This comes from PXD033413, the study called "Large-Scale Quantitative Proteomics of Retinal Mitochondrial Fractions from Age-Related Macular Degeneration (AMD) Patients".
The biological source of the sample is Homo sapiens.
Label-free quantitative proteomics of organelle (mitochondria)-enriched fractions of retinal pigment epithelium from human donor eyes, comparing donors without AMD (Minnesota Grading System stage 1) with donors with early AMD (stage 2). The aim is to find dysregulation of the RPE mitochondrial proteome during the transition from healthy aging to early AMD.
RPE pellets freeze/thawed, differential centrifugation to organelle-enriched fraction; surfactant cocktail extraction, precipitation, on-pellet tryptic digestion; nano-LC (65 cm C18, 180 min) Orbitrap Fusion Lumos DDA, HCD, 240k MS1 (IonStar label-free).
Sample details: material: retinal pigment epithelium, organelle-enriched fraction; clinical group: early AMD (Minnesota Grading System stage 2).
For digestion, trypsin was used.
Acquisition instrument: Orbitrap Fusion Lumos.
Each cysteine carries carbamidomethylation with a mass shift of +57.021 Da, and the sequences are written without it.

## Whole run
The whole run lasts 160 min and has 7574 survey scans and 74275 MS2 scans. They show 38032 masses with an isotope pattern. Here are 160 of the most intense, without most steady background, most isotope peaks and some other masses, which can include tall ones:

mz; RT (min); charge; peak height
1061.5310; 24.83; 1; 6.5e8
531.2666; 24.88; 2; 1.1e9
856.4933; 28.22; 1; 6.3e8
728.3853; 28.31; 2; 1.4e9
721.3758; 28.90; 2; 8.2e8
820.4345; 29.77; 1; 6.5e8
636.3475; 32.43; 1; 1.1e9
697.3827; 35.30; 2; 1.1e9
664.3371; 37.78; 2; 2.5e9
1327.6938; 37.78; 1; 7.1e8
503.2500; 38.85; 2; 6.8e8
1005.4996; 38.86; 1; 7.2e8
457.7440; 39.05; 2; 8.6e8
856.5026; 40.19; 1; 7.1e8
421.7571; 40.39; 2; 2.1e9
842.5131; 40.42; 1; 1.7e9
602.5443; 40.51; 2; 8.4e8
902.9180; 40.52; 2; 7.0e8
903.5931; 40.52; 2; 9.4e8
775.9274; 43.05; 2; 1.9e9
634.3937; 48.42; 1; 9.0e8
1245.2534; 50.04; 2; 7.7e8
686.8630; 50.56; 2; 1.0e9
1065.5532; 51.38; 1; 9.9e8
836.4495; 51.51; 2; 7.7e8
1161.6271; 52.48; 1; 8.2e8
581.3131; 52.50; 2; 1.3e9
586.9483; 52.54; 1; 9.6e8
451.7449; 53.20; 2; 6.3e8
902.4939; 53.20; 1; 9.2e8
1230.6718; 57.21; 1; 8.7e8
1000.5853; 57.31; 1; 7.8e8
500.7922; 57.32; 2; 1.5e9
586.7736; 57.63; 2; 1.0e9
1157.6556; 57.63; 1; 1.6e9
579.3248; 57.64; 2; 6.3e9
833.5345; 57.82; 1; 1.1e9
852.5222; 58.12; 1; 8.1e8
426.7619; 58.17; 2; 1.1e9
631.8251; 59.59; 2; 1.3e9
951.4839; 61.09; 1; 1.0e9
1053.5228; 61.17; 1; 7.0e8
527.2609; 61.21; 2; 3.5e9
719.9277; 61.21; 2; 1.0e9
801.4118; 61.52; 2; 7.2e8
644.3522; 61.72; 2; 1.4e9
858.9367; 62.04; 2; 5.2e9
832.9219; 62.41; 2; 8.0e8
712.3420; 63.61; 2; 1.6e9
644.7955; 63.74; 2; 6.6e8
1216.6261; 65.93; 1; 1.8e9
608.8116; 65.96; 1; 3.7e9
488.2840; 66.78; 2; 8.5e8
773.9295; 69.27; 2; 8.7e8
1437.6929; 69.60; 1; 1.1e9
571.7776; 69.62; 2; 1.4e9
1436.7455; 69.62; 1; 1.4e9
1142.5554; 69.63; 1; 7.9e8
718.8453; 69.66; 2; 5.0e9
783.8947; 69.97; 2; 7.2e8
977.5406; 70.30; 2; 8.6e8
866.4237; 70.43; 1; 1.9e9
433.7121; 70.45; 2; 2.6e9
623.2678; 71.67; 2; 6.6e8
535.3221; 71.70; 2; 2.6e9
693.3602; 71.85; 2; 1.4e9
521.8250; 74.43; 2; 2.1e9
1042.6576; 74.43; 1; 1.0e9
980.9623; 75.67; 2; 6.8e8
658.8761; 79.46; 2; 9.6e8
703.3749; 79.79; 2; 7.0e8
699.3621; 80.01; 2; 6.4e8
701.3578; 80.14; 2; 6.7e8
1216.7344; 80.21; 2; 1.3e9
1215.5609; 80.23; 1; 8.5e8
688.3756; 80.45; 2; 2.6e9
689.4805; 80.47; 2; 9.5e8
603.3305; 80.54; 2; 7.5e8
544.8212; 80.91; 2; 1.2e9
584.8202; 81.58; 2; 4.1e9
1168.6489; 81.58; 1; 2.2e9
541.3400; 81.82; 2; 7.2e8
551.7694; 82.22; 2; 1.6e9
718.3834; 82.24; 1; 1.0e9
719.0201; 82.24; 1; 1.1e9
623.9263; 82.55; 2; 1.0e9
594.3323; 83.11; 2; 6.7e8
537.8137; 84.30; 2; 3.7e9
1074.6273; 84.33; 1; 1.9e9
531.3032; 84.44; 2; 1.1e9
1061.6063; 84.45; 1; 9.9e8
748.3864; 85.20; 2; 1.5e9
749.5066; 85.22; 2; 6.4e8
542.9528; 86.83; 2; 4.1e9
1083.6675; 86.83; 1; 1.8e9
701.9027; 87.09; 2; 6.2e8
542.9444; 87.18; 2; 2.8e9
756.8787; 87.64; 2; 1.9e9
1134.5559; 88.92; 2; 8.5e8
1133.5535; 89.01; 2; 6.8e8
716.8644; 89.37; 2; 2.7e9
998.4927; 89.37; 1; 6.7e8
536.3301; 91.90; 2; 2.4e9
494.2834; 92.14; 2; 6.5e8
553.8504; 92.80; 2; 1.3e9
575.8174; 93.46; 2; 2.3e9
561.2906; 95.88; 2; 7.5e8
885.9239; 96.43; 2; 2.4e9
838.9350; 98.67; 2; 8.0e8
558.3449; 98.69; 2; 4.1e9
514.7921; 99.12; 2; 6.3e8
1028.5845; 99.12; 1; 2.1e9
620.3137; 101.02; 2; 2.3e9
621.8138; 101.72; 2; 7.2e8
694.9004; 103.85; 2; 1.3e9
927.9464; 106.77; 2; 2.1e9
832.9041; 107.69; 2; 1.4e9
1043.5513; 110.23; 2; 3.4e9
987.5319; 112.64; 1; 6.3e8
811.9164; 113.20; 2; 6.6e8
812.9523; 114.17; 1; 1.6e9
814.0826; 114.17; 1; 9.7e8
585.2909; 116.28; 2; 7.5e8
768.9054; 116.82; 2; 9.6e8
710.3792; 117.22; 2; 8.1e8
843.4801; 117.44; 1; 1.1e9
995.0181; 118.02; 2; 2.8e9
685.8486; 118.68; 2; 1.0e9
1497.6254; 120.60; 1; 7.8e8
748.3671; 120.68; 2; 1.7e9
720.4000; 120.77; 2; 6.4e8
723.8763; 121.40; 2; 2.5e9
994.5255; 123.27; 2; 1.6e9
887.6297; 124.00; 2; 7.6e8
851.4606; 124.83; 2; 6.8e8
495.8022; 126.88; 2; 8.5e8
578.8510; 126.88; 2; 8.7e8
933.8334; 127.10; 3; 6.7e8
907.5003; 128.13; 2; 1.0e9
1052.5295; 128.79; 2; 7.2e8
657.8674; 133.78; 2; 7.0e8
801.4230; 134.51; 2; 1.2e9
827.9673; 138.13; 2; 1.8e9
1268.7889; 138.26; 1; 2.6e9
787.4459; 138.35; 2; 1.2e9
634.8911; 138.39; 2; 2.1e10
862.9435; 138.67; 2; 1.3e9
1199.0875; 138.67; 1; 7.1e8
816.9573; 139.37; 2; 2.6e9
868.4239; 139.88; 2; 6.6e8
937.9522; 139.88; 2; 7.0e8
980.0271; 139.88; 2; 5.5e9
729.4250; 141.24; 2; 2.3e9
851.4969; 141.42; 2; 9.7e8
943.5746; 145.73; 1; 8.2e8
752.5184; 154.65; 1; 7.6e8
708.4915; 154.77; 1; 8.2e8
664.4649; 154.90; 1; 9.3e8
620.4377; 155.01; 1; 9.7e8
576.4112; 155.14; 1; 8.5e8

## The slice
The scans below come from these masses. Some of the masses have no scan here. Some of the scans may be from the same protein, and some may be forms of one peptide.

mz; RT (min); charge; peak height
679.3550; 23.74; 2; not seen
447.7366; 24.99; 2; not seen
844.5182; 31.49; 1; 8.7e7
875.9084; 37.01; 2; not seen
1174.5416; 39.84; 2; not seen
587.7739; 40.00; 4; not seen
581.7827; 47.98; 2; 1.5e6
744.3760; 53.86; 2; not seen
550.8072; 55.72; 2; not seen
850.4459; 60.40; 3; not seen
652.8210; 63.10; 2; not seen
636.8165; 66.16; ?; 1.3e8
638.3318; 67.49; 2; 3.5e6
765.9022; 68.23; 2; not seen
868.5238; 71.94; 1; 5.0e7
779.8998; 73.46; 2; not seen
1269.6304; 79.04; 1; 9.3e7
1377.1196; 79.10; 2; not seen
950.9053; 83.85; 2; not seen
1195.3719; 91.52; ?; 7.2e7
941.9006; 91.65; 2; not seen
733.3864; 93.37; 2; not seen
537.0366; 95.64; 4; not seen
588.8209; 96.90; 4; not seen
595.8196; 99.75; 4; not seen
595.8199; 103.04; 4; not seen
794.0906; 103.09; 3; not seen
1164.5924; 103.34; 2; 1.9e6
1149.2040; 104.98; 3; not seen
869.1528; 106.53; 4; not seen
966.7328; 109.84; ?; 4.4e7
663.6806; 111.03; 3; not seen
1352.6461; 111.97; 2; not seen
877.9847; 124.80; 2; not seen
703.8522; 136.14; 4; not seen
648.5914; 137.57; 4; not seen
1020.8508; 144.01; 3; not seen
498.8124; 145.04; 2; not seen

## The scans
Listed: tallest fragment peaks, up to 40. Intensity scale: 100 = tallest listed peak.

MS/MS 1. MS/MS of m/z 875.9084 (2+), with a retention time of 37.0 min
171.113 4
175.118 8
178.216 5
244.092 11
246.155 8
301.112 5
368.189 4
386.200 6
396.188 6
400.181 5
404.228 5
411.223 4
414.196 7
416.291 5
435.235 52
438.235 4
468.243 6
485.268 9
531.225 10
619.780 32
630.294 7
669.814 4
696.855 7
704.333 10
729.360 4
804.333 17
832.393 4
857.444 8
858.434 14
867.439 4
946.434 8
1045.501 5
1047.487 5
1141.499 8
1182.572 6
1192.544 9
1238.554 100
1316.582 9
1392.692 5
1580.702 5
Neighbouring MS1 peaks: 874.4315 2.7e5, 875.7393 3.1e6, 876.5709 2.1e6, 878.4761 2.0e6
Explained peaks:
m/z 175.118: y1 +R
m/z 435.235: y3 +PY
m/z 704.333: y6 +GPD
m/z 832.393: y7 +Q
m/z 1141.499: y10 +GS(+27.99)H
m/z 1238.554: y11 +P
m/z 619.780: y11^2+
m/z 1580.702: y15
m/z 171.113: b2 +GL
m/z 414.196: b5 +GGE
m/z 1047.487: b11
m/z 1316.582: b14 +GPD
m/z 396.188: b5-18
m/z 386.200: a5
m/z 244.092: int GGE
Putative IDs:
* GLGGEVPGS(+27.99)HQGPDPYR	high, 85%

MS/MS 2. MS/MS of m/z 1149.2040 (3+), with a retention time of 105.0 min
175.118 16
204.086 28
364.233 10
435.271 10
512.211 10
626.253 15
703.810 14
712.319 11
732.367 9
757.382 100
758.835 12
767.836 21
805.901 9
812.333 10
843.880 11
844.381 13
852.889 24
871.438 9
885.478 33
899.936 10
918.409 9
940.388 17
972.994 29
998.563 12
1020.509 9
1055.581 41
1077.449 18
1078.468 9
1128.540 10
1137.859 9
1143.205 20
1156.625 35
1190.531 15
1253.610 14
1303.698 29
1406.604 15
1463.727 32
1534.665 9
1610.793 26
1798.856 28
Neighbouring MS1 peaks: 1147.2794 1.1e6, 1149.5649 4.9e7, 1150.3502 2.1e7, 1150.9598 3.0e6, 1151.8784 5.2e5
Explained peaks:
m/z 175.118: y1 +R
m/z 757.382: y6
m/z 885.478: y7 +K
m/z 998.563: y8 +L
m/z 1055.581: y9 +G
m/z 1156.625: y10 +T
m/z 1303.698: y11 +F
m/z 1463.727: y12 +C
m/z 732.367: y12^2+
m/z 1610.793: y13 +F
m/z 805.901: y13^2+
m/z 1798.856: y15 +GM
m/z 899.936: y15^2+
m/z 1020.509: y17^2+ +QI
m/z 1128.540: y19^2+ +TD
m/z 1253.610: y21^2+ +HI
m/z 512.211: b5
m/z 626.253: b6 +N
m/z 812.333: b7 +W
m/z 940.388: b8 +Q
m/z 1077.449: b9 +H
m/z 1190.531: b10 +I
m/z 1406.604: b12 +TD
m/z 703.810: b12^2+
m/z 1534.665: b13 +Q
m/z 767.836: b13^2+
m/z 852.889: b15^2+ +IG
m/z 918.409: b16^2+ +M
m/z 758.835: b13-18^2+
m/z 843.880: b15-18^2+
m/z 844.381: b15-17^2+
m/z 1143.205: precursor-18^3+
Putative IDs:
* EGSTHNWQHITDQIGMFCFTGLKPEQVER	very high, 99%

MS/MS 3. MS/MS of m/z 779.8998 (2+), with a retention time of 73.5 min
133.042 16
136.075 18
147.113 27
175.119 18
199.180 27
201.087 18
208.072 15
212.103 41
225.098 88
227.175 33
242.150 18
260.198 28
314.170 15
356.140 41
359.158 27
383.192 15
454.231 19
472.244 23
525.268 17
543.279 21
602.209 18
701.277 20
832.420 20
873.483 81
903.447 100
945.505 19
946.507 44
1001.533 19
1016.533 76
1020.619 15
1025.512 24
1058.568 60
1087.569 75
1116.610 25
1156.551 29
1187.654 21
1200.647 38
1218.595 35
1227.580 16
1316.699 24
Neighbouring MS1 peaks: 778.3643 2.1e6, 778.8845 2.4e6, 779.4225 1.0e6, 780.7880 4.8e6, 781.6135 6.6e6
Explained peaks:
m/z 147.113: y1 +K
m/z 260.198: y2 +L
m/z 903.447: y8
m/z 1016.533: y9 +L
m/z 1087.569: y10 +A
m/z 1200.647: y11 +L
m/z 359.158: b4
m/z 472.244: b5 +L
m/z 543.279: b6 +A
m/z 212.103: b3-18
m/z 454.231: b5-18
m/z 525.268: b6-18
m/z 242.150: int ALG
m/z 314.170: int AEL
Putative IDs:
* ASAELALGENS(+27.99)EVLK	very low, 35%

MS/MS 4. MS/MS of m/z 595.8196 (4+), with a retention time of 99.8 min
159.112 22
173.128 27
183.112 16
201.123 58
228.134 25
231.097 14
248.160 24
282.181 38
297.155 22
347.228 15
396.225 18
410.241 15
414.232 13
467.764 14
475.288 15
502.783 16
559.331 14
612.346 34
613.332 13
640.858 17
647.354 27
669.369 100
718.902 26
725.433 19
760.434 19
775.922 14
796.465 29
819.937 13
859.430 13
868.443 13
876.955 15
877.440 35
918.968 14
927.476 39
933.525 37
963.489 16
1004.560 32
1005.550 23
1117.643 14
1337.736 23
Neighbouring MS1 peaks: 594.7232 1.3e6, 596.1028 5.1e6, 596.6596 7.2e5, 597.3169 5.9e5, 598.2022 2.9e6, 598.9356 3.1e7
Explained peaks:
m/z 248.160: y2 +TK
m/z 347.228: y3 +V
m/z 475.288: y4 +Q
m/z 612.346: y5 +H
m/z 725.433: y6 +I
m/z 796.465: y7 +A
m/z 933.525: y8 +H
m/z 1004.560: y9 +A
m/z 502.783: y9^2+
m/z 1117.643: y10 +L
m/z 559.331: y10^2+
m/z 640.858: y11^2+ +Y
m/z 1337.736: y12 +G
m/z 669.369: y12^2+
m/z 718.902: y13^2+ +V
m/z 775.922: y14^2+ +N
m/z 876.955: y16^2+ +S(+27.99)S
m/z 927.476: y17^2+ +T
m/z 201.123: b2 +IS
m/z 868.443: y16-17^2+
m/z 918.968: y17-17^2+
m/z 183.112: b2-18
m/z 282.181: b3-18
m/z 410.241: b5-18
m/z 173.128: a2
m/z 228.134: int QV
Putative IDs:
* ISVAGVTS(+27.99)SNVGYLAHAIHQVTK	low, 45%
* ISVAGVTSS(+27.99)NVGYLAHAIHQVTK	low, 45%
The fragments leave the site open.

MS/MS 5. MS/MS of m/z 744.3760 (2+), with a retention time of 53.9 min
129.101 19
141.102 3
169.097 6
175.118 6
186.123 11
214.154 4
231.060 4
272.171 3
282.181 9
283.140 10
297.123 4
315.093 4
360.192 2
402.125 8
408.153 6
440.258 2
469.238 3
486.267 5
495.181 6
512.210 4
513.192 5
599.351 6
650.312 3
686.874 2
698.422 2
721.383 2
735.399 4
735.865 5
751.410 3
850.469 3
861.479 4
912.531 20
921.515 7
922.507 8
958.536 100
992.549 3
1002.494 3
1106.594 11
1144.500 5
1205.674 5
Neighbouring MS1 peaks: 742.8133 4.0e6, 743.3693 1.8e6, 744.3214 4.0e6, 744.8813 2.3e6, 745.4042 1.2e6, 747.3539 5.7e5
Explained peaks:
m/z 175.118: y1 +R
m/z 486.267: y4 +PS(+27.99)V
m/z 599.351: y5 +L
m/z 698.422: y6 +V
m/z 861.479: y7 +Y
m/z 958.536: y8 +P
m/z 686.874: y12^2+
m/z 231.060: b2 +DD
m/z 402.125: b4 +NG
m/z 1002.494: b9
m/z 469.238: y4-17
m/z 512.210: b5-18
m/z 513.192: b5-17
m/z 735.865: precursor-17^2+
m/z 186.123: int GK
m/z 360.192: int PYV
Putative IDs:
* DDNGKPYVLPS(+27.99)VR	high, 85%

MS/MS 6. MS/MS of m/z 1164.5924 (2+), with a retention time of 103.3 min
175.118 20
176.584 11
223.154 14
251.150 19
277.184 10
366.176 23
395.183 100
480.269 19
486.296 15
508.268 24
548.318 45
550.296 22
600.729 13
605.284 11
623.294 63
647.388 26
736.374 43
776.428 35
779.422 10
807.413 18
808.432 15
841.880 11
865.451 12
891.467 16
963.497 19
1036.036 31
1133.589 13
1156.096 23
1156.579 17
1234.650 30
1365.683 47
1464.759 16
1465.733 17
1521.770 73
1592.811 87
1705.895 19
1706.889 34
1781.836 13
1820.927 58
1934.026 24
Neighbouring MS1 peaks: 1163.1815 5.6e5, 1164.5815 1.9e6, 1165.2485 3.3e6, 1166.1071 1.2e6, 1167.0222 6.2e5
Explained peaks:
m/z 175.118: y1 +R
m/z 548.318: y4 +PYL
m/z 647.388: y5 +V
m/z 776.428: y6 +E
m/z 891.467: y7 +D
m/z 1133.589: y9 +NK
m/z 1234.650: y10 +T
m/z 1365.683: y11 +M
m/z 1464.759: y12 +V
m/z 1521.770: y13 +G
m/z 1592.811: y14 +A
m/z 1705.895: y15 +I
m/z 1820.927: y16 +D
m/z 1934.026: y17 +L
m/z 1036.036: y18^2+ +H
m/z 395.183: b3 +WAH
m/z 508.268: b4 +L
m/z 623.294: b5 +D
m/z 736.374: b6 +I
m/z 807.413: b7 +A
m/z 963.497: b9 +GV
m/z 605.284: b5-18
m/z 480.269: a4
m/z 779.422: a7
m/z 1156.096: precursor-17^2+
m/z 223.154: int HL-28
m/z 251.150: int HL
m/z 366.176: int HLD
m/z 1706.889: y15 isotope
Putative IDs:
* WAHLDIAGVMTNKDEVPYLR	very high, 99%

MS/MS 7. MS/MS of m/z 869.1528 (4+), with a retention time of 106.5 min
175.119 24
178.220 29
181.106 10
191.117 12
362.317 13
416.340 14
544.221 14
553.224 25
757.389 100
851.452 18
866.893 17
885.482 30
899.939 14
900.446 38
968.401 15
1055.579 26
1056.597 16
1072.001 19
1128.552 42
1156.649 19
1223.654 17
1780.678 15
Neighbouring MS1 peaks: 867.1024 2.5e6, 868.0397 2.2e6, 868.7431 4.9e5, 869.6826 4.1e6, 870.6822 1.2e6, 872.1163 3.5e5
Explained peaks:
m/z 175.119: y1 +R
m/z 757.389: y6
m/z 885.482: y7 +K
m/z 1055.579: y9 +GL
m/z 1156.649: y10 +T
m/z 899.939: y15^2+
m/z 1128.552: y19^2+
m/z 968.401: b8
m/z 553.224: b9^2+ +H
m/z 866.893: b15^2+
m/z 544.221: b9-18^2+
Putative IDs:
* EGS(+27.99)THNWQHITDQIGMFCFTGLKPEQVER	very low, 15%
* (+27.99)-EGSTHNWQHITDQIGMFCFTGLKPEQVER	very low, 15%
* EGST(+27.99)HNWQHITDQIGMFCFTGLKPEQVER	very low, 5%
The fragments leave the site open.

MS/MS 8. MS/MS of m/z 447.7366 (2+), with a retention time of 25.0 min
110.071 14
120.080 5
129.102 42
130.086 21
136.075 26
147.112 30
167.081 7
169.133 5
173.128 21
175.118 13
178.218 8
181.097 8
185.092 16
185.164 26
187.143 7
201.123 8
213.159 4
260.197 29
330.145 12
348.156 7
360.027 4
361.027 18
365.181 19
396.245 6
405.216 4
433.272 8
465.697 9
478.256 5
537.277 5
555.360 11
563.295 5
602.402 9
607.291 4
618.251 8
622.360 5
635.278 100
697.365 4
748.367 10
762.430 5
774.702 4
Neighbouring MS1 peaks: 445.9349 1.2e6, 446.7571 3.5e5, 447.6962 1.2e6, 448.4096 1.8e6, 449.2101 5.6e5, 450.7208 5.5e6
Explained peaks:
m/z 147.112: y1 +K
m/z 260.197: y2 +L
m/z 330.145: b3 +SQN
m/z 635.278: b6 +FSA
m/z 748.367: b7 +L
m/z 129.102: y1-18
m/z 130.086: y1-17
m/z 201.123: y4-17^2+
m/z 618.251: b6-17
m/z 120.080: immonium F
Putative IDs:
* SQNFSALK	very low, 30%

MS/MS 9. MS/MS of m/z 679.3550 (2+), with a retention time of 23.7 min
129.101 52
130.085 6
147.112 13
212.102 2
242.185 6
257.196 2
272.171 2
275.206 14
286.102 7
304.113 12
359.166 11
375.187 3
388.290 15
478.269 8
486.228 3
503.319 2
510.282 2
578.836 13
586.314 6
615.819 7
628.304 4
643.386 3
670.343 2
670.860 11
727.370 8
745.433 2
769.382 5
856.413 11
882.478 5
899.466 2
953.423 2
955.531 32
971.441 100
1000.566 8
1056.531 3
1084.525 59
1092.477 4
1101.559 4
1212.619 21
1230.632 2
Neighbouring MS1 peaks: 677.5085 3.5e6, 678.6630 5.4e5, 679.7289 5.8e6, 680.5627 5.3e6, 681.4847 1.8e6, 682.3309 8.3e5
Explained peaks:
m/z 272.171: y2 +PR
m/z 643.386: y6
m/z 955.531: y9 +PNT
m/z 478.269: y9^2+
m/z 304.113: b3 +STD
m/z 286.102: b3-18
Putative IDs:
* STDVPNTGVSKPR	high, 90%
Likely also present: SDRPATVEDLKK, charge 2, m/z 679.87; its peaks: y1 147.112, y2 275.206, b3 359.166, y3 388.290, y4 503.319, b6 628.304, b7 727.370, b8 856.413, b9 971.441, y9 1000.566, b10 1084.525, b11 1212.619

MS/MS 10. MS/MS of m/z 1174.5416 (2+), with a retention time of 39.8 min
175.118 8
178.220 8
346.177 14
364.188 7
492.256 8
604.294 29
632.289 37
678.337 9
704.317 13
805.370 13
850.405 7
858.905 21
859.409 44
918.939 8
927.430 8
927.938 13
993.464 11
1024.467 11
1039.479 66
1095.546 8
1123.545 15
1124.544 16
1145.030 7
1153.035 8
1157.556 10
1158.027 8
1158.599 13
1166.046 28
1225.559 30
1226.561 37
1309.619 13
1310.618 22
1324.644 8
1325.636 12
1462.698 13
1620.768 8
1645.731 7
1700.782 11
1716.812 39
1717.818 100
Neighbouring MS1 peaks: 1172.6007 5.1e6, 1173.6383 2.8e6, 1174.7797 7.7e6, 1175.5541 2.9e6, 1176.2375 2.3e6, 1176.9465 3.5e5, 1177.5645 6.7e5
Explained peaks:
m/z 175.118: y1 +R
m/z 704.317: y6
m/z 805.370: y7 +T
m/z 1039.479: y9 +PH
m/z 1225.559: y10 +W
m/z 1324.644: y11 +V
m/z 1716.812: y15
m/z 858.905: y15^2+
m/z 927.430: y16^2+ +H
m/z 364.188: b3 +YSI
m/z 632.289: b5 +MH
m/z 1024.467: b9
m/z 1123.545: b10 +V
m/z 1309.619: b11 +W
m/z 850.405: y15-17^2+
m/z 918.939: y16-17^2+
m/z 346.177: b3-18
m/z 604.294: a5
m/z 1095.546: a10
m/z 1166.046: precursor-17^2+
m/z 492.256: int PGTHV
m/z 678.337: int PGTHVW
m/z 927.938: y16^2+ isotope
m/z 1124.544: b10 isotope
m/z 1226.561: y10 isotope
Putative IDs:
* YSIMHPGTHVWPHTGPTNCR	high, 90%

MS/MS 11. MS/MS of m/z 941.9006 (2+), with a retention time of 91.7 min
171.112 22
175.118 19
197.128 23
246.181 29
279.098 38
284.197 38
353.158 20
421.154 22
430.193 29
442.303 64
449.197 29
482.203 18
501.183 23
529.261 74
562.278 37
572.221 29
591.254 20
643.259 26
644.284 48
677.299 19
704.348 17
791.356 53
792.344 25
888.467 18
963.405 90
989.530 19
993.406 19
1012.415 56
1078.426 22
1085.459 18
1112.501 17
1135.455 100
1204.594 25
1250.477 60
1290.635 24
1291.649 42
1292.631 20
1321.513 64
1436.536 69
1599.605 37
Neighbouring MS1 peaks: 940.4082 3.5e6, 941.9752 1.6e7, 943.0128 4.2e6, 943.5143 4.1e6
Explained peaks:
m/z 430.193: y4
m/z 529.261: y5 +V
m/z 644.284: y6 +D
m/z 791.356: y7 +F
m/z 963.405: y9 +GD
m/z 482.203: y9^2+
m/z 1078.426: y10 +D
m/z 1135.455: y11 +G
m/z 1250.477: y12 +D
m/z 1321.513: y13 +A
m/z 1436.536: y14 +D
m/z 1599.605: y15 +Y
m/z 171.112: b2 +LG
m/z 284.197: b3 +I
m/z 562.278: b5 +YD
m/z 279.098: int YD
Putative IDs:
* LGIYDADGDGDFDVD(-18.01)DAK	low, 45%
* LGIYDADGDGDFDVDD(-18.01)AK	low, 45%
The fragments leave the site open.

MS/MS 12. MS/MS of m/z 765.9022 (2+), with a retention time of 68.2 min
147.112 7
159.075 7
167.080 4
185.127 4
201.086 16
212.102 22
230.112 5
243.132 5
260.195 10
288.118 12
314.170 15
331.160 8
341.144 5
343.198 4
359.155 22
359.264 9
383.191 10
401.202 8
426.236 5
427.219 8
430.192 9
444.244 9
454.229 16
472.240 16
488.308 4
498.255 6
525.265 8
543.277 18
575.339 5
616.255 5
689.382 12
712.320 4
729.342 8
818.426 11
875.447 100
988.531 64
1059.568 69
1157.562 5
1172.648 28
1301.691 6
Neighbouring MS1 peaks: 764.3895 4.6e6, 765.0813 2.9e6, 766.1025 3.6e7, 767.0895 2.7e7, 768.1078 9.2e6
Explained peaks:
m/z 147.112: y1 +K
m/z 260.195: y2 +L
m/z 359.264: y3 +V
m/z 488.308: y4 +E
m/z 575.339: y5 +S
m/z 689.382: y6 +N
m/z 818.426: y7 +E
m/z 875.447: y8 +G
m/z 988.531: y9 +L
m/z 1059.568: y10 +A
m/z 1172.648: y11 +L
m/z 1301.691: y12 +E
m/z 159.075: b2 +AS
m/z 230.112: b3 +A
m/z 359.155: b4 +E
m/z 472.240: b5 +L
m/z 543.277: b6 +A
m/z 401.202: y7-17^2+
m/z 212.102: b3-18
m/z 341.144: b4-18
m/z 454.229: b5-18
m/z 525.265: b6-18
m/z 331.160: a4
m/z 444.244: a5
m/z 185.127: int LA
m/z 201.086: int AE
m/z 243.132: int EL
m/z 288.118: int SAE
m/z 314.170: int AEL
m/z 430.192: int NSEV
Putative IDs:
* ASAELALGENSEVLK	very high, 99%

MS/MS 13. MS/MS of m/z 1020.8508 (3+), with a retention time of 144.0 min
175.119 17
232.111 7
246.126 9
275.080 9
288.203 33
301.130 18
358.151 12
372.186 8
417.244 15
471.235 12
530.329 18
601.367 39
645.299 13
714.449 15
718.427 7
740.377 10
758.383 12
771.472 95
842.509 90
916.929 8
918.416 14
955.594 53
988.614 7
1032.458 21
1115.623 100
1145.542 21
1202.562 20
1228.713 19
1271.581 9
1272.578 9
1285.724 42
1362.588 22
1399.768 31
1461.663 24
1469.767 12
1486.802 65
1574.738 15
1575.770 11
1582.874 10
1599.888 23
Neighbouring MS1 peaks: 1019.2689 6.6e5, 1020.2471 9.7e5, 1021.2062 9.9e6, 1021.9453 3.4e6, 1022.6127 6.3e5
Explained peaks:
m/z 175.119: y1 +R
m/z 288.203: y2 +I
m/z 417.244: y3 +E
m/z 530.329: y4 +L
m/z 601.367: y5 +A
m/z 714.449: y6 +L
m/z 771.472: y7 +G
m/z 842.509: y8 +A
m/z 955.594: y9 +L
m/z 1115.623: y10 +C
m/z 1228.713: y11 +L
m/z 1285.724: y12 +G
m/z 1399.768: y13 +N
m/z 1486.802: y14 +S
m/z 1599.888: y15 +L
m/z 301.130: b2 +YH
m/z 358.151: b3 +G
m/z 471.235: b4 +L
m/z 645.299: b6 +SS
m/z 758.383: b7 +L
m/z 918.416: b8 +C
m/z 1032.458: b9 +N
m/z 1145.542: b10 +L
m/z 1202.562: b11 +G
m/z 1362.588: b12 +C
m/z 1461.663: b13 +V
m/z 1574.738: b14 +L
m/z 916.929: b17^2+ +SNG
m/z 1469.767: y14-17
m/z 1582.874: y15-17
m/z 740.377: b7-18
m/z 275.080: int CN
m/z 372.186: int LSNG
Putative IDs:
* YHGLSSLCNLGCVLSNGLCLAGLALEIR	very high, 99%

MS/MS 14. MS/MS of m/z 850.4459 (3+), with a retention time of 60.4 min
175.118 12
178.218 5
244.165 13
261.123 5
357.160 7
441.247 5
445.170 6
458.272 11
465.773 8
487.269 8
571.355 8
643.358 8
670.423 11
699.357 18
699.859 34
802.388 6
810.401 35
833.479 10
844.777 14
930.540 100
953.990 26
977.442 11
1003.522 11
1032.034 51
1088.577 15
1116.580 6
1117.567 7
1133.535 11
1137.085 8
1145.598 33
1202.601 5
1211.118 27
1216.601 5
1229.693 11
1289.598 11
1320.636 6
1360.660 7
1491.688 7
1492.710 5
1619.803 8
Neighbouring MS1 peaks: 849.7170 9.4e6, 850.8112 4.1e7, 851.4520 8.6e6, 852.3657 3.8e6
Explained peaks:
m/z 175.118: y1 +R
m/z 458.272: y4 +PSV
m/z 571.355: y5 +L
m/z 670.423: y6 +V
m/z 833.479: y7 +Y
m/z 930.540: y8 +P
m/z 465.773: y8^2+
m/z 1229.693: y11 +NGK
m/z 953.990: y17^2+
m/z 1003.522: y18^2+ +V
m/z 1032.034: y19^2+ +G
m/z 1088.577: y20^2+ +L
m/z 1145.598: y21^2+ +N
m/z 1211.118: y22^2+ +M
m/z 487.269: b4
m/z 643.358: b6 +GV
m/z 1320.636: b12
m/z 1491.688: b14 +NG
m/z 1619.803: b15 +K
m/z 810.401: b15^2+
m/z 441.247: y4-17
m/z 1137.085: y21-17^2+
m/z 1202.601: y22-17^2+
m/z 357.160: b3-17
m/z 844.777: precursor-17^3+
m/z 261.123: int PY
Putative IDs:
* KMNLGVGAYRDDNGKPYVLPSVR	very high, 99%

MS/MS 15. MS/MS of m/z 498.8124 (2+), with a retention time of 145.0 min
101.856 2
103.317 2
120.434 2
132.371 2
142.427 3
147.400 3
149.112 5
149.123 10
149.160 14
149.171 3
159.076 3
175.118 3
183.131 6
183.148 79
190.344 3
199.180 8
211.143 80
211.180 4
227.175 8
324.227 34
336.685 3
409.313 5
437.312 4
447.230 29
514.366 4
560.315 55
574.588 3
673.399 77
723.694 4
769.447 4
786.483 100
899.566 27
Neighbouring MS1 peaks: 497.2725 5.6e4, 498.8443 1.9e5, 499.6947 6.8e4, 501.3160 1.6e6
Explained peaks:
m/z 175.118: y1 +R
m/z 447.230: y4 +ANS
m/z 560.315: y5 +L
m/z 673.399: y6 +I
m/z 786.483: y7 +I
m/z 899.566: y8 +L
m/z 211.143: b2 +PL
m/z 324.227: b3 +I
m/z 437.312: b4 +I
m/z 183.148: a2
m/z 199.180: int LI-28
m/z 227.175: int LI
Putative IDs:
* PLIILANSR	very high, 99%

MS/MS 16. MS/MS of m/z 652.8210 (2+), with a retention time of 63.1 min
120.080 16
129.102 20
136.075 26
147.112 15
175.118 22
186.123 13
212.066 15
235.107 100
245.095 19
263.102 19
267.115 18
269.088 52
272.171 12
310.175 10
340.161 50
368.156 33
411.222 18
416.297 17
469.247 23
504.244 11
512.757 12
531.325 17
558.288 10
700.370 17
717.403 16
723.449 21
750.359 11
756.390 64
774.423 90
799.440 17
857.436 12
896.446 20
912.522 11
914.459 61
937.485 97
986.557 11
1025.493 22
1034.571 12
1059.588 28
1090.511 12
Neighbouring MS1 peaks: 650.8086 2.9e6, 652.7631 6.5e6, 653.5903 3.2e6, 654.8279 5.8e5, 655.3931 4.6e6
Explained peaks:
m/z 175.118: y1 +R
m/z 416.297: y3 +LK
m/z 531.325: y4 +D
m/z 717.403: y5 +W
m/z 774.423: y6 +G
m/z 937.485: y7 +Y
m/z 469.247: y7^2+
m/z 212.066: b3 +GN(-17.03)G
m/z 269.088: b4 +G
m/z 368.156: b5 +V
m/z 700.370: y5-17
m/z 340.161: a5
m/z 136.075: immonium Y
Putative IDs:
* GN(-17.03)GGVYGWDLKR	moderate, 70%

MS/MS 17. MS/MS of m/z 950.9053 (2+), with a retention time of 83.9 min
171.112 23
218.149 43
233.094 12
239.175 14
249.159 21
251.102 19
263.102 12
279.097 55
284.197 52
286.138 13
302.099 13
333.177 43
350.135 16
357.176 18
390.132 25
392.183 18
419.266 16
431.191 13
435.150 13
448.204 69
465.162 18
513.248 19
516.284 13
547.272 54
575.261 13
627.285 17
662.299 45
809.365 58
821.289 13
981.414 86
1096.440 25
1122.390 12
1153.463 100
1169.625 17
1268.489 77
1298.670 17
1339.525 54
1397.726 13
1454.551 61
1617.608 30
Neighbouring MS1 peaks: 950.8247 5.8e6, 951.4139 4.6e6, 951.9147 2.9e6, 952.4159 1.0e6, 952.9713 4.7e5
Explained peaks:
m/z 218.149: y2 +AK
m/z 333.177: y3 +D
m/z 448.204: y4 +D
m/z 547.272: y5 +V
m/z 662.299: y6 +D
m/z 809.365: y7 +F
m/z 981.414: y9 +GD
m/z 1096.440: y10 +D
m/z 1153.463: y11 +G
m/z 1268.489: y12 +D
m/z 1339.525: y13 +A
m/z 1454.551: y14 +D
m/z 1617.608: y15 +Y
m/z 171.112: b2 +LG
m/z 284.197: b3 +I
m/z 251.102: int YD-28
m/z 263.102: int DF
m/z 279.097: int YD
m/z 302.099: int DAD
m/z 350.135: int YDA
m/z 392.183: int IYD
m/z 435.150: int DGDF
m/z 465.162: int YDAD
Putative IDs:
* LGIYDADGDGDFDVDDAK	very high, 99%

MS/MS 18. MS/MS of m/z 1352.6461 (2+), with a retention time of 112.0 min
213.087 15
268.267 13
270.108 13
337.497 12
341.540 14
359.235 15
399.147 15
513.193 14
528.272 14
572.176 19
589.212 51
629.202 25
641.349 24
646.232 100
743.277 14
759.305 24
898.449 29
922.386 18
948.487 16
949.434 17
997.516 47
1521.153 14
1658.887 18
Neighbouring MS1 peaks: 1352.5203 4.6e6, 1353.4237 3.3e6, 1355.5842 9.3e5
Explained peaks:
m/z 589.212: y5
m/z 646.232: y6 +G
m/z 759.305: y7 +L
m/z 922.386: y8 +Y
m/z 641.349: b6
m/z 898.449: b8 +QE
m/z 997.516: b9 +V
m/z 572.176: y5-17
m/z 629.202: y6-17
m/z 213.087: int PD
m/z 270.108: int GPD
m/z 399.147: int GPDE
Putative IDs:
* TPSLLEQEVKPSTELEYLGPDEND isolated at M+1	high, 90%

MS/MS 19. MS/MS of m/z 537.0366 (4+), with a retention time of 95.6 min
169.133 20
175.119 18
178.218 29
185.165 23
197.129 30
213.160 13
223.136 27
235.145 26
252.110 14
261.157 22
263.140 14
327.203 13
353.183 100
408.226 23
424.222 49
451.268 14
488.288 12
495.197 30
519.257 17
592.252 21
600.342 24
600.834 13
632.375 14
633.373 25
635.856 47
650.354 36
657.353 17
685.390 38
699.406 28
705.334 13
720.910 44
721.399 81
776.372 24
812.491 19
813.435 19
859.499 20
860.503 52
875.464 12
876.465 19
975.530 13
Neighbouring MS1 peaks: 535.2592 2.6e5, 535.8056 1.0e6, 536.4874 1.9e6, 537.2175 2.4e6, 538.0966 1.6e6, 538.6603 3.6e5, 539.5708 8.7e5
Explained peaks:
m/z 175.119: y1 +R
m/z 223.136: y3^2+ +NR
m/z 600.342: y9^2+
m/z 635.856: y10^2+ +A
m/z 685.390: y11^2+ +V
m/z 720.910: y12^2+ +A
m/z 252.110: b2 +NH
m/z 495.197: b4 +QD
m/z 592.252: b5 +P
m/z 705.334: b6 +L
m/z 776.372: b7 +A
Putative IDs:
* NHQDPLAVAYHLIIDNRR	very high, 99%

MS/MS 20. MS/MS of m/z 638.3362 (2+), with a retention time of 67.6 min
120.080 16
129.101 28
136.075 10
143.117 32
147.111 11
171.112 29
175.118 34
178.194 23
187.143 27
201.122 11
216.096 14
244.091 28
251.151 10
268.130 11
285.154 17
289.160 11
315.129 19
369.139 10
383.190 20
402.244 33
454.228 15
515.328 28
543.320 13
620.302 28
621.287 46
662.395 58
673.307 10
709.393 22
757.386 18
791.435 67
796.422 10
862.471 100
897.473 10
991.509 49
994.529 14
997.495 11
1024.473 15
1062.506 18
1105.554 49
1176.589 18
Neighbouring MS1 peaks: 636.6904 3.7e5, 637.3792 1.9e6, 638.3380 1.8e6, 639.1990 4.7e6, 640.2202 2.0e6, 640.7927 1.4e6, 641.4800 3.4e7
Explained peaks:
m/z 175.118: y1 +R
m/z 289.160: y2 +N
m/z 402.244: y3 +L
m/z 515.328: y4 +I
m/z 662.395: y5 +F
m/z 791.435: y6 +E
m/z 862.471: y7 +A
m/z 991.509: y8 +E
m/z 1105.554: y9 +N
m/z 1176.589: y10 +A
m/z 171.112: b2 +VA
m/z 285.154: b3 +N
m/z 268.130: b3-17
m/z 143.117: a2
m/z 216.096: int NE-28
m/z 244.091: int NE
m/z 315.129: int ANE
m/z 120.080: immonium F
Putative IDs:
* VANEAEFILNR	very high, 99%

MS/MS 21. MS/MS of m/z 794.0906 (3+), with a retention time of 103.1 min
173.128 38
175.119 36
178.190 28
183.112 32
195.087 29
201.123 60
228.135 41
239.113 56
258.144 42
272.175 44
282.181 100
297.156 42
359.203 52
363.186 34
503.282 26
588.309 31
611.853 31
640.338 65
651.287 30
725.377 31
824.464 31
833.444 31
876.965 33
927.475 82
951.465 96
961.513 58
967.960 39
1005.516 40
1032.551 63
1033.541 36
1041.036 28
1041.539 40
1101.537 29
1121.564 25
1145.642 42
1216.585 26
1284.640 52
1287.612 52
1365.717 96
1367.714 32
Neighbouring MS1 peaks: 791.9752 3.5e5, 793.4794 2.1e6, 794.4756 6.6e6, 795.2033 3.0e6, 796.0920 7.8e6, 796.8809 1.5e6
Explained peaks:
m/z 503.282: y4
m/z 640.338: y5 +H
m/z 824.464: y7 +AI
m/z 961.513: y8 +H
m/z 1032.551: y9 +A
m/z 1145.642: y10 +L
m/z 1365.717: y12 +GY
m/z 833.444: y15^2+ +SNV
m/z 876.965: y16^2+ +S
m/z 927.475: y17^2+ +T
m/z 1005.516: y19^2+ +GV
m/z 1041.036: y20^2+ +A
m/z 201.123: b2 +IS
m/z 258.144: y2-18
m/z 183.112: b2-18
m/z 282.181: b3-18
m/z 173.128: a2
m/z 228.135: int QV
m/z 1041.539: y20^2+ isotope
Putative IDs:
* ISVAGVTSSNVGYLAHAIHQVT(+27.99)K	high, 90%

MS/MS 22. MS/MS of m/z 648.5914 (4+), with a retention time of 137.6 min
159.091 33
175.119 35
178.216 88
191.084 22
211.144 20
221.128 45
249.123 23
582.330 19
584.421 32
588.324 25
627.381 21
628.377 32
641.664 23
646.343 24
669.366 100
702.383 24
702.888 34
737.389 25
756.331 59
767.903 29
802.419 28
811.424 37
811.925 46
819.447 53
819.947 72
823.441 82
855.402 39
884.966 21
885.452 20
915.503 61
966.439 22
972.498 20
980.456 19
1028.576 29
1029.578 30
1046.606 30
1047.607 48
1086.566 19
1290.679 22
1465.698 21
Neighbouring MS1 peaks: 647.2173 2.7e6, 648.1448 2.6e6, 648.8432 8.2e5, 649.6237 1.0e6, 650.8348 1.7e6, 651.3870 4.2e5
Explained peaks:
m/z 175.119: y1 +R
m/z 819.447: y13^2+
m/z 756.331: b6
m/z 855.402: b7 +V
m/z 819.947: y13^2+ isotope
Putative IDs:
* EHFEVNVVPLTIQLTHQFFHR	low, 60%

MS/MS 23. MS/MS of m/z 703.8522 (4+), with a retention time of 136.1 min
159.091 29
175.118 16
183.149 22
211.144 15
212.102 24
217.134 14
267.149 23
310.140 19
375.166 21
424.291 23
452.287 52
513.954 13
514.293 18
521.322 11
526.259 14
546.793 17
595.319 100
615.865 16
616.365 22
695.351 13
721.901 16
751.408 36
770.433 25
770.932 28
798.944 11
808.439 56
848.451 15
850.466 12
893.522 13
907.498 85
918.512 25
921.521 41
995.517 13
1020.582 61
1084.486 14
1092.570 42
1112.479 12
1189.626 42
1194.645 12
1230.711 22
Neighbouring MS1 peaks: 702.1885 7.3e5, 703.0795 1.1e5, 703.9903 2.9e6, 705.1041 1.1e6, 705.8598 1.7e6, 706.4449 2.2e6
Explained peaks:
m/z 175.118: y1 +R
m/z 521.322: y4 +AFK
m/z 751.408: y6 +TE
m/z 850.466: y7 +V
m/z 907.498: y8 +G
m/z 1020.582: y9 +L
m/z 1230.711: y11 +PI
m/z 615.865: y11^2+
m/z 721.901: y13^2+ +PD
m/z 770.433: y14^2+ +P
m/z 513.954: y14^3+
m/z 798.944: y15^2+ +G
m/z 1084.486: b9
m/z 217.134: y3-17^2+
m/z 310.140: int PPD
m/z 159.091: immonium W
m/z 514.293: y14^3+ isotope
m/z 616.365: y11^2+ isotope
m/z 770.932: y14^2+ isotope
Putative IDs:
* ASSWWTHVEMGPPDPILGVTEAFKR isolated at M+1	high, 90%

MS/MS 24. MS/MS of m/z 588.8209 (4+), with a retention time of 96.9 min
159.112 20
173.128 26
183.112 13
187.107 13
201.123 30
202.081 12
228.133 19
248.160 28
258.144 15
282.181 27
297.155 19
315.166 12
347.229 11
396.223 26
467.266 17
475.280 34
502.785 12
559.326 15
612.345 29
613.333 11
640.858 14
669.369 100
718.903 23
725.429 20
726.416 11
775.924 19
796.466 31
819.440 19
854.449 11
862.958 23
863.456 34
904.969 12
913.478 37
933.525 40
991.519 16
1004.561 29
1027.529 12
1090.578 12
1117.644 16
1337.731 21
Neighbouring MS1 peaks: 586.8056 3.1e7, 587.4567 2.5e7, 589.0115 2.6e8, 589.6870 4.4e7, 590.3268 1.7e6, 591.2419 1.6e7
Compared with scan 21, the neutral mass is about 28.00 Da lighter. Recurring here: scan 21's b2. Shifted by that mass: that scan's y5 to 612.345, y7 to 796.466, y8 to 933.525, y9 to 1004.561, y10 to 1117.644.
Explained peaks:
m/z 248.160: y2 +TK
m/z 347.229: y3 +V
m/z 612.345: y5 +HQ
m/z 725.429: y6 +I
m/z 796.466: y7 +A
m/z 933.525: y8 +H
m/z 467.266: y8^2+
m/z 1004.561: y9 +A
m/z 502.785: y9^2+
m/z 1117.644: y10 +L
m/z 559.326: y10^2+
m/z 640.858: y11^2+ +Y
m/z 1337.731: y12 +G
m/z 669.369: y12^2+
m/z 718.903: y13^2+ +V
m/z 775.924: y14^2+ +N
m/z 819.440: y15^2+ +S
m/z 862.958: y16^2+ +S
m/z 913.478: y17^2+ +T
m/z 991.519: y19^2+ +GV
m/z 201.123: b2 +IS
m/z 854.449: y16-17^2+
m/z 904.969: y17-17^2+
m/z 183.112: b2-18
m/z 282.181: b3-18
m/z 173.128: a2
m/z 159.112: int SV-28
m/z 187.107: int SV
m/z 202.081: int SN
m/z 228.133: int QV
m/z 258.144: int SVA
m/z 315.166: int SVAG
m/z 863.456: y16^2+ isotope
Putative IDs:
* ISVAGVTSSNVGYLAHAIHQVTK	very high, 99%

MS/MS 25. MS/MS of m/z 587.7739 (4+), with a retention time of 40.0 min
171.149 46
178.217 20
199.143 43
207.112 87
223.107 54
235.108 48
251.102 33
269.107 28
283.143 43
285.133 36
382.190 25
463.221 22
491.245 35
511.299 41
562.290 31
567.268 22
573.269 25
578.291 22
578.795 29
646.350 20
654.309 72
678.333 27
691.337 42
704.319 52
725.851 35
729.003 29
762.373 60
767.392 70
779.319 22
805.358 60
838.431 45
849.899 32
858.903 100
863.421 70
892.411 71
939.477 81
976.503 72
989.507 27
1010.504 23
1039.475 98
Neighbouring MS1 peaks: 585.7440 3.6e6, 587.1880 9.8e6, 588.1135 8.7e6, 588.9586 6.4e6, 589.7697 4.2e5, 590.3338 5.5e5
Same neutral mass as scan 10, in a different charge state and at about the same time. Shared peaks include that scan's y6, y7, y9 and y15^2+.
Explained peaks:
m/z 704.319: y6
m/z 805.358: y7 +T
m/z 1039.475: y9 +PH
m/z 858.903: y15^2+
m/z 729.003: y19^3+
m/z 251.102: b2 +YS
m/z 654.309: y11-17^2+
m/z 849.899: y15-18^2+
m/z 223.107: a2
m/z 382.190: int IMH
m/z 678.333: int PGTHVW
Putative IDs:
* YSIMHPGTHVWPHTGPTNCR	high, 90%

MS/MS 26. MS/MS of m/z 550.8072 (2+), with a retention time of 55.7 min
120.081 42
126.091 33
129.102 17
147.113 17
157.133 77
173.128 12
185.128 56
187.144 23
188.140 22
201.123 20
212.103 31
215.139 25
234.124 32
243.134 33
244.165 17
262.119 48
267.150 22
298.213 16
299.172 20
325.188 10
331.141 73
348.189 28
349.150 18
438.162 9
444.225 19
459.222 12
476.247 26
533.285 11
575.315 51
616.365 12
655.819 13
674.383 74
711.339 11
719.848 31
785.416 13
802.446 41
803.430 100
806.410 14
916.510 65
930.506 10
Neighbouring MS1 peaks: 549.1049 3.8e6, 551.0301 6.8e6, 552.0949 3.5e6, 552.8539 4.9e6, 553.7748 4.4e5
Explained peaks:
m/z 147.113: y1 +K
m/z 616.365: y5
m/z 802.446: y6 +W
m/z 930.506: y7 +Q
m/z 299.172: b2 +K(+42.01)Q
m/z 129.102: y1-18
m/z 785.416: y6-17
m/z 126.091: immonium K(ac)-17
Putative IDs:
* K(+42.01)QWLQEVK	low, 40%

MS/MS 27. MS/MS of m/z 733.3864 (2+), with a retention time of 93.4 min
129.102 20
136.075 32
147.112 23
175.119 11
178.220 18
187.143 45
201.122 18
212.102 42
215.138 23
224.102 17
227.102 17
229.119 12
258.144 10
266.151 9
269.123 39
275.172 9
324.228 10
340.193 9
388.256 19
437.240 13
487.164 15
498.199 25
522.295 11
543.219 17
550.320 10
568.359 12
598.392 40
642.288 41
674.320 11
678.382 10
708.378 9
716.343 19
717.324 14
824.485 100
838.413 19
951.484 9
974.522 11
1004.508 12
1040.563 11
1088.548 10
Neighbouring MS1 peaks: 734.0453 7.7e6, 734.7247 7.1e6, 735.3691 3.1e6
Explained peaks:
m/z 147.112: y1 +K
m/z 275.172: y2 +Q
m/z 388.256: y3 +L
m/z 598.392: y5 +PI
m/z 824.485: y7 +PE
m/z 543.219: b5
m/z 642.288: b6 +V
m/z 129.102: y1-18
m/z 258.144: y2-17
m/z 269.123: int GPN
m/z 324.228: int PIL
m/z 437.240: int PEPI
m/z 550.320: int PEPIL
m/z 678.382: int PEPILQ
m/z 136.075: immonium Y
Putative IDs:
* (-17.03)-QYGPNVPEPILQK	very high, 99%

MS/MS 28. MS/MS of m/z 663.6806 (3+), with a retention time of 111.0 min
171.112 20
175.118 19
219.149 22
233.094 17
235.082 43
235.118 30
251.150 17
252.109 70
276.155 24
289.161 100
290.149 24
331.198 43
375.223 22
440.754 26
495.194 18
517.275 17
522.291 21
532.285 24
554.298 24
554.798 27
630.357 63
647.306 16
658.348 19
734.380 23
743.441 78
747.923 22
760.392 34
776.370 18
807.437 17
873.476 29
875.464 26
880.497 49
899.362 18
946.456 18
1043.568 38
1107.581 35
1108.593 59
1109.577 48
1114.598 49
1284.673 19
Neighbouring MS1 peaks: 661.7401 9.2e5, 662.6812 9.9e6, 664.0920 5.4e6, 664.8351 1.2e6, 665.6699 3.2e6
Compared with scan 19, this peptide measures about 156.10 Da lighter. Recurring here: scan 19's b2, b4, b7 and y1. Shifted by that mass, divided by the ion's charge: scan 19's y9^2+ to 522.291 (y8^2+ here).
Explained peaks:
m/z 175.118: y1 +R
m/z 289.161: y2 +N
m/z 517.275: y4 +ID
m/z 630.357: y5 +I
m/z 743.441: y6 +L
m/z 880.497: y7 +H
m/z 440.754: y7^2+
m/z 1043.568: y8 +Y
m/z 522.291: y8^2+
m/z 1114.598: y9 +A
m/z 747.923: y13^2+
m/z 252.109: b2 +NH
m/z 495.194: b4 +QD
m/z 776.370: b7 +PLA
m/z 235.082: b2-17
m/z 171.112: int AV
m/z 251.150: int HL
Putative IDs:
* NHQDPLAVAYHLIIDNR	very high, 99%
Likely also present: TCEEHQLCVVAVLPHILDTGAAGR, charge 4, m/z 662.33; its peaks: y6 532.285, y7 647.306, y8 760.392, y9 873.476

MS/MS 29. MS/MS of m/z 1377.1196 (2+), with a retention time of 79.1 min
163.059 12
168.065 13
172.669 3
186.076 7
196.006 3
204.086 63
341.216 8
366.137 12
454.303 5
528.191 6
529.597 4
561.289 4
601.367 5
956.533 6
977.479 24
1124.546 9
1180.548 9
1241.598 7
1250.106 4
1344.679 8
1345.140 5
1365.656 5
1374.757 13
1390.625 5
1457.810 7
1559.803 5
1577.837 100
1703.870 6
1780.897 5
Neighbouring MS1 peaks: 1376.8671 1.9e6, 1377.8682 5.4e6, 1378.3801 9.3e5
Explained peaks:
m/z 341.216: b3 +LVQ
m/z 454.303: b4 +L
m/z 601.367: b5 +F
m/z 168.065: oxonium HexNAc-2H2O
m/z 186.076: oxonium HexNAc-H2O
m/z 204.086: oxonium HexNAc
m/z 366.137: oxonium HexHexNAc
m/z 528.191: oxonium Hex2HexNAc
m/z 1374.757: Y0
m/z 1577.837: Y1
m/z 1780.897: Y2
Putative IDs:
* LVQLFPN(+1378.48)DTSLK	high, 90%

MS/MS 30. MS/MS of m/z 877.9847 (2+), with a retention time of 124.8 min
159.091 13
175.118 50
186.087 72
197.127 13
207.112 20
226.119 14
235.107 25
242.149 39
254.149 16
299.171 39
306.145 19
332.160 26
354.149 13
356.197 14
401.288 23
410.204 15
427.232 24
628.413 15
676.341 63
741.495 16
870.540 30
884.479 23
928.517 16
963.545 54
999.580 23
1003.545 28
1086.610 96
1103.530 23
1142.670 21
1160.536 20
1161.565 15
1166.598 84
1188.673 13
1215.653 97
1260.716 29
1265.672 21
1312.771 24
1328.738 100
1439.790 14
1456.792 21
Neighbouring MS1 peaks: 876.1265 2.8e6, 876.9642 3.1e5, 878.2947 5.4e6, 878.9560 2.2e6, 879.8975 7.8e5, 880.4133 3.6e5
Explained peaks:
m/z 175.118: y1 +R
m/z 401.288: y3 +LI
m/z 628.413: y5 +NI
m/z 741.495: y6 +L
m/z 870.540: y7 +E
m/z 999.580: y8 +E
m/z 1086.610: y9 +S
m/z 1215.653: y10 +E
m/z 1328.738: y11 +L
m/z 1456.792: y12 +Q
m/z 186.087: b2 +AN
m/z 299.171: b3 +L
m/z 427.232: b4 +Q
m/z 410.204: b4-17
m/z 242.149: int LQ
Putative IDs:
* ANLQLESEELNILIR	very high, 99%

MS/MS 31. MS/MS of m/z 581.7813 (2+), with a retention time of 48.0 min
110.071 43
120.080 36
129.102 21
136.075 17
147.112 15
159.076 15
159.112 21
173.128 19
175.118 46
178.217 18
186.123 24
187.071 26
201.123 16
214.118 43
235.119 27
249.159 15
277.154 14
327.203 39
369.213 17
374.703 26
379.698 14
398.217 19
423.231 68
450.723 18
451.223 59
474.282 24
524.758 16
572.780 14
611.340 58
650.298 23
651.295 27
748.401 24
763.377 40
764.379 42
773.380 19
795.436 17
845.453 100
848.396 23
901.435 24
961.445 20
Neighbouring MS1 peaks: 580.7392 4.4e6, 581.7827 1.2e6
Explained peaks:
m/z 175.118: y1 +R
m/z 474.282: y3 +WI
m/z 611.340: y4 +H
m/z 748.401: y5 +H
m/z 374.703: y5^2+
m/z 845.453: y6 +P
m/z 423.231: y6^2+
m/z 187.071: b2 +DA
m/z 159.076: a2
m/z 572.780: precursor-18^2+
m/z 110.071: immonium H
Putative IDs:
* DAMPHHWIR	very high, 99%

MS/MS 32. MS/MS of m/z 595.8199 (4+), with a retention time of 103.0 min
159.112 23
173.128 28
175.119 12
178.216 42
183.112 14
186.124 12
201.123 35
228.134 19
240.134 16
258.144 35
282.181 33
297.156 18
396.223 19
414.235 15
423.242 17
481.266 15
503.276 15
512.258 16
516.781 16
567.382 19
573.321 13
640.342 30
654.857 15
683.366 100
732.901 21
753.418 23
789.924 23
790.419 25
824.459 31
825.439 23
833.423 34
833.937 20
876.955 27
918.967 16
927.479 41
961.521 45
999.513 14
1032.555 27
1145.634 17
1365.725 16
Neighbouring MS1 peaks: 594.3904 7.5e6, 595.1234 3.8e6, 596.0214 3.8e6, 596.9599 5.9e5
The same neutral mass as scan 21, in a different charge state and at about the same time. Shared peaks include scan 21's y5, y7, y8, y9, y10, y12, y16^2+ and y17^2+.
Explained peaks:
m/z 503.276: y4
m/z 640.342: y5 +H
m/z 753.418: y6 +I
m/z 824.459: y7 +A
m/z 961.521: y8 +H
m/z 481.266: y8^2+
m/z 1032.555: y9 +A
m/z 516.781: y9^2+
m/z 1145.634: y10 +L
m/z 573.321: y10^2+
m/z 654.857: y11^2+ +Y
m/z 1365.725: y12 +G
m/z 683.366: y12^2+
m/z 732.901: y13^2+ +V
m/z 789.924: y14^2+ +N
m/z 876.955: y16^2+ +SS
m/z 927.479: y17^2+ +T
m/z 201.123: b2 +IS
m/z 258.144: y2-18
m/z 918.967: y17-17^2+
m/z 183.112: b2-18
m/z 282.181: b3-18
m/z 173.128: a2
m/z 228.134: int QV
m/z 790.419: y14^2+ isotope
Putative IDs:
* ISVAGVTSSNVGYLAHAIHQVT(+27.99)K	high, 90%

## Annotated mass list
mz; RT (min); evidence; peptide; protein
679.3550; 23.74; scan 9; STDVPNTGVSKPR; PKP4
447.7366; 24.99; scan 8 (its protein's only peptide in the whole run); SQNFSALK (only a guess); CPM, if the peptide is right (rests on one peptide)
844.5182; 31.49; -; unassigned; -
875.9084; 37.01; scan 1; GLGGEVPGS(+27.99)HQGPDPYR; TMEM205
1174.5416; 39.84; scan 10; YSIMHPGTHVWPHTGPTNCR; ASPH
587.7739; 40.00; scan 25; YSIMHPGTHVWPHTGPTNCR; ASPH
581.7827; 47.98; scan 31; DAMPHHWIR; DGKE
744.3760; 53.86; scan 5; DDNGKPYVLPS(+27.99)VR; GOT2
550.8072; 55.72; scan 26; K(+42.01)QWLQEVK (only a guess); GOT2, if the peptide is right
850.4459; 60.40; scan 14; KMNLGVGAYRDDNGKPYVLPSVR; GOT2
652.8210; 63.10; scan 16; GN(-17.03)GGVYGWDLKR (uncertain); DPM1, if the peptide is right
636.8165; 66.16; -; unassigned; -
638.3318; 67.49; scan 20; VANEAEFILNR; NBEA
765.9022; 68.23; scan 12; ASAELALGENSEVLK; GOT2
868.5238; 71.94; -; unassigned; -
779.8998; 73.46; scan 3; ASAELALGENS(+27.99)EVLK (only a guess); GOT2, if the peptide is right
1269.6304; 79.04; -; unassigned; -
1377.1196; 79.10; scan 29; LVQLFPN(+1378.48)DTSLK; ASPH
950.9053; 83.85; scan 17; LGIYDADGDGDFDVDDAK; ASPH
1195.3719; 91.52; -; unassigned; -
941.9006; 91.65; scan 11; LGIYDADGDGDFDVD(-18.01)DAK (site uncertain); ASPH
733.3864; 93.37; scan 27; (-17.03)-QYGPNVPEPILQK; VWA8
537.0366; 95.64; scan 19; NHQDPLAVAYHLIIDNRR; PRKAA1
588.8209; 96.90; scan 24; ISVAGVTSSNVGYLAHAIHQVTK; GOT2
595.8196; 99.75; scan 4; ISVAGVTS(+27.99)SNVGYLAHAIHQVTK (site uncertain); GOT2
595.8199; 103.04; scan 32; ISVAGVTSSNVGYLAHAIHQVT(+27.99)K; GOT2
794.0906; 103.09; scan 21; ISVAGVTSSNVGYLAHAIHQVT(+27.99)K; GOT2
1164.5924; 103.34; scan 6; WAHLDIAGVMTNKDEVPYLR; LAP3
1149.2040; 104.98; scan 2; EGSTHNWQHITDQIGMFCFTGLKPEQVER; GOT2
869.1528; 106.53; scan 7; EGS(+27.99)THNWQHITDQIGMFCFTGLKPEQVER (only a guess); GOT2, if the peptide is right
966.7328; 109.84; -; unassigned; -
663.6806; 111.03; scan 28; NHQDPLAVAYHLIIDNR; PRKAA1
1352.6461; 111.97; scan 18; TPSLLEQEVKPSTELEYLGPDEND isolated at M+1; SLC2A4
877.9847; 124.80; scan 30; ANLQLESEELNILIR; BLTP2
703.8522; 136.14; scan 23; ASSWWTHVEMGPPDPILGVTEAFKR isolated at M+1; GOT2
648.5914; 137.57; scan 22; EHFEVNVVPLTIQLTHQFFHR (uncertain); BLTP2, if the peptide is right
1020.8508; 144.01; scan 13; YHGLSSLCNLGCVLSNGLCLAGLALEIR; TMEM205
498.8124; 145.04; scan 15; PLIILANSR; DGKE

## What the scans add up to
- Scans 1 and 13: 2 peptides of Transmembrane protein 205 (TMEM205, Q6UW68). These scans cover residues 125-141 and 160-187 of its 189 residues.
- Scans 2, 4, 5, 12, 14, 21, 23, 24 and 32: 6 peptides of Aspartate aminotransferase, mitochondrial (GOT2, P00505). These scans cover residues 29-53, 59-81, 108-122, 365-393 and 408-430 of its 430 residues. Scans 3, 7 and 26 may belong here too.
- Scans 10, 11, 17, 25 and 29: 3 peptides of Aspartyl/asparaginyl beta-hydroxylase (ASPH, Q12797). These scans cover residues 87-104, 446-457 and 667-686 of its 758 residues.
- Scans 15 and 31: 2 peptides of Diacylglycerol kinase epsilon (DGKE, P52429). These scans cover residues 121-129 and 219-227 of its 567 residues.
- Scans 19 and 28: 2 peptides of 5'-AMP-activated protein kinase catalytic subunit alpha-1 (PRKAA1, Q13131). These scans cover residues 326-343 of its 559 residues.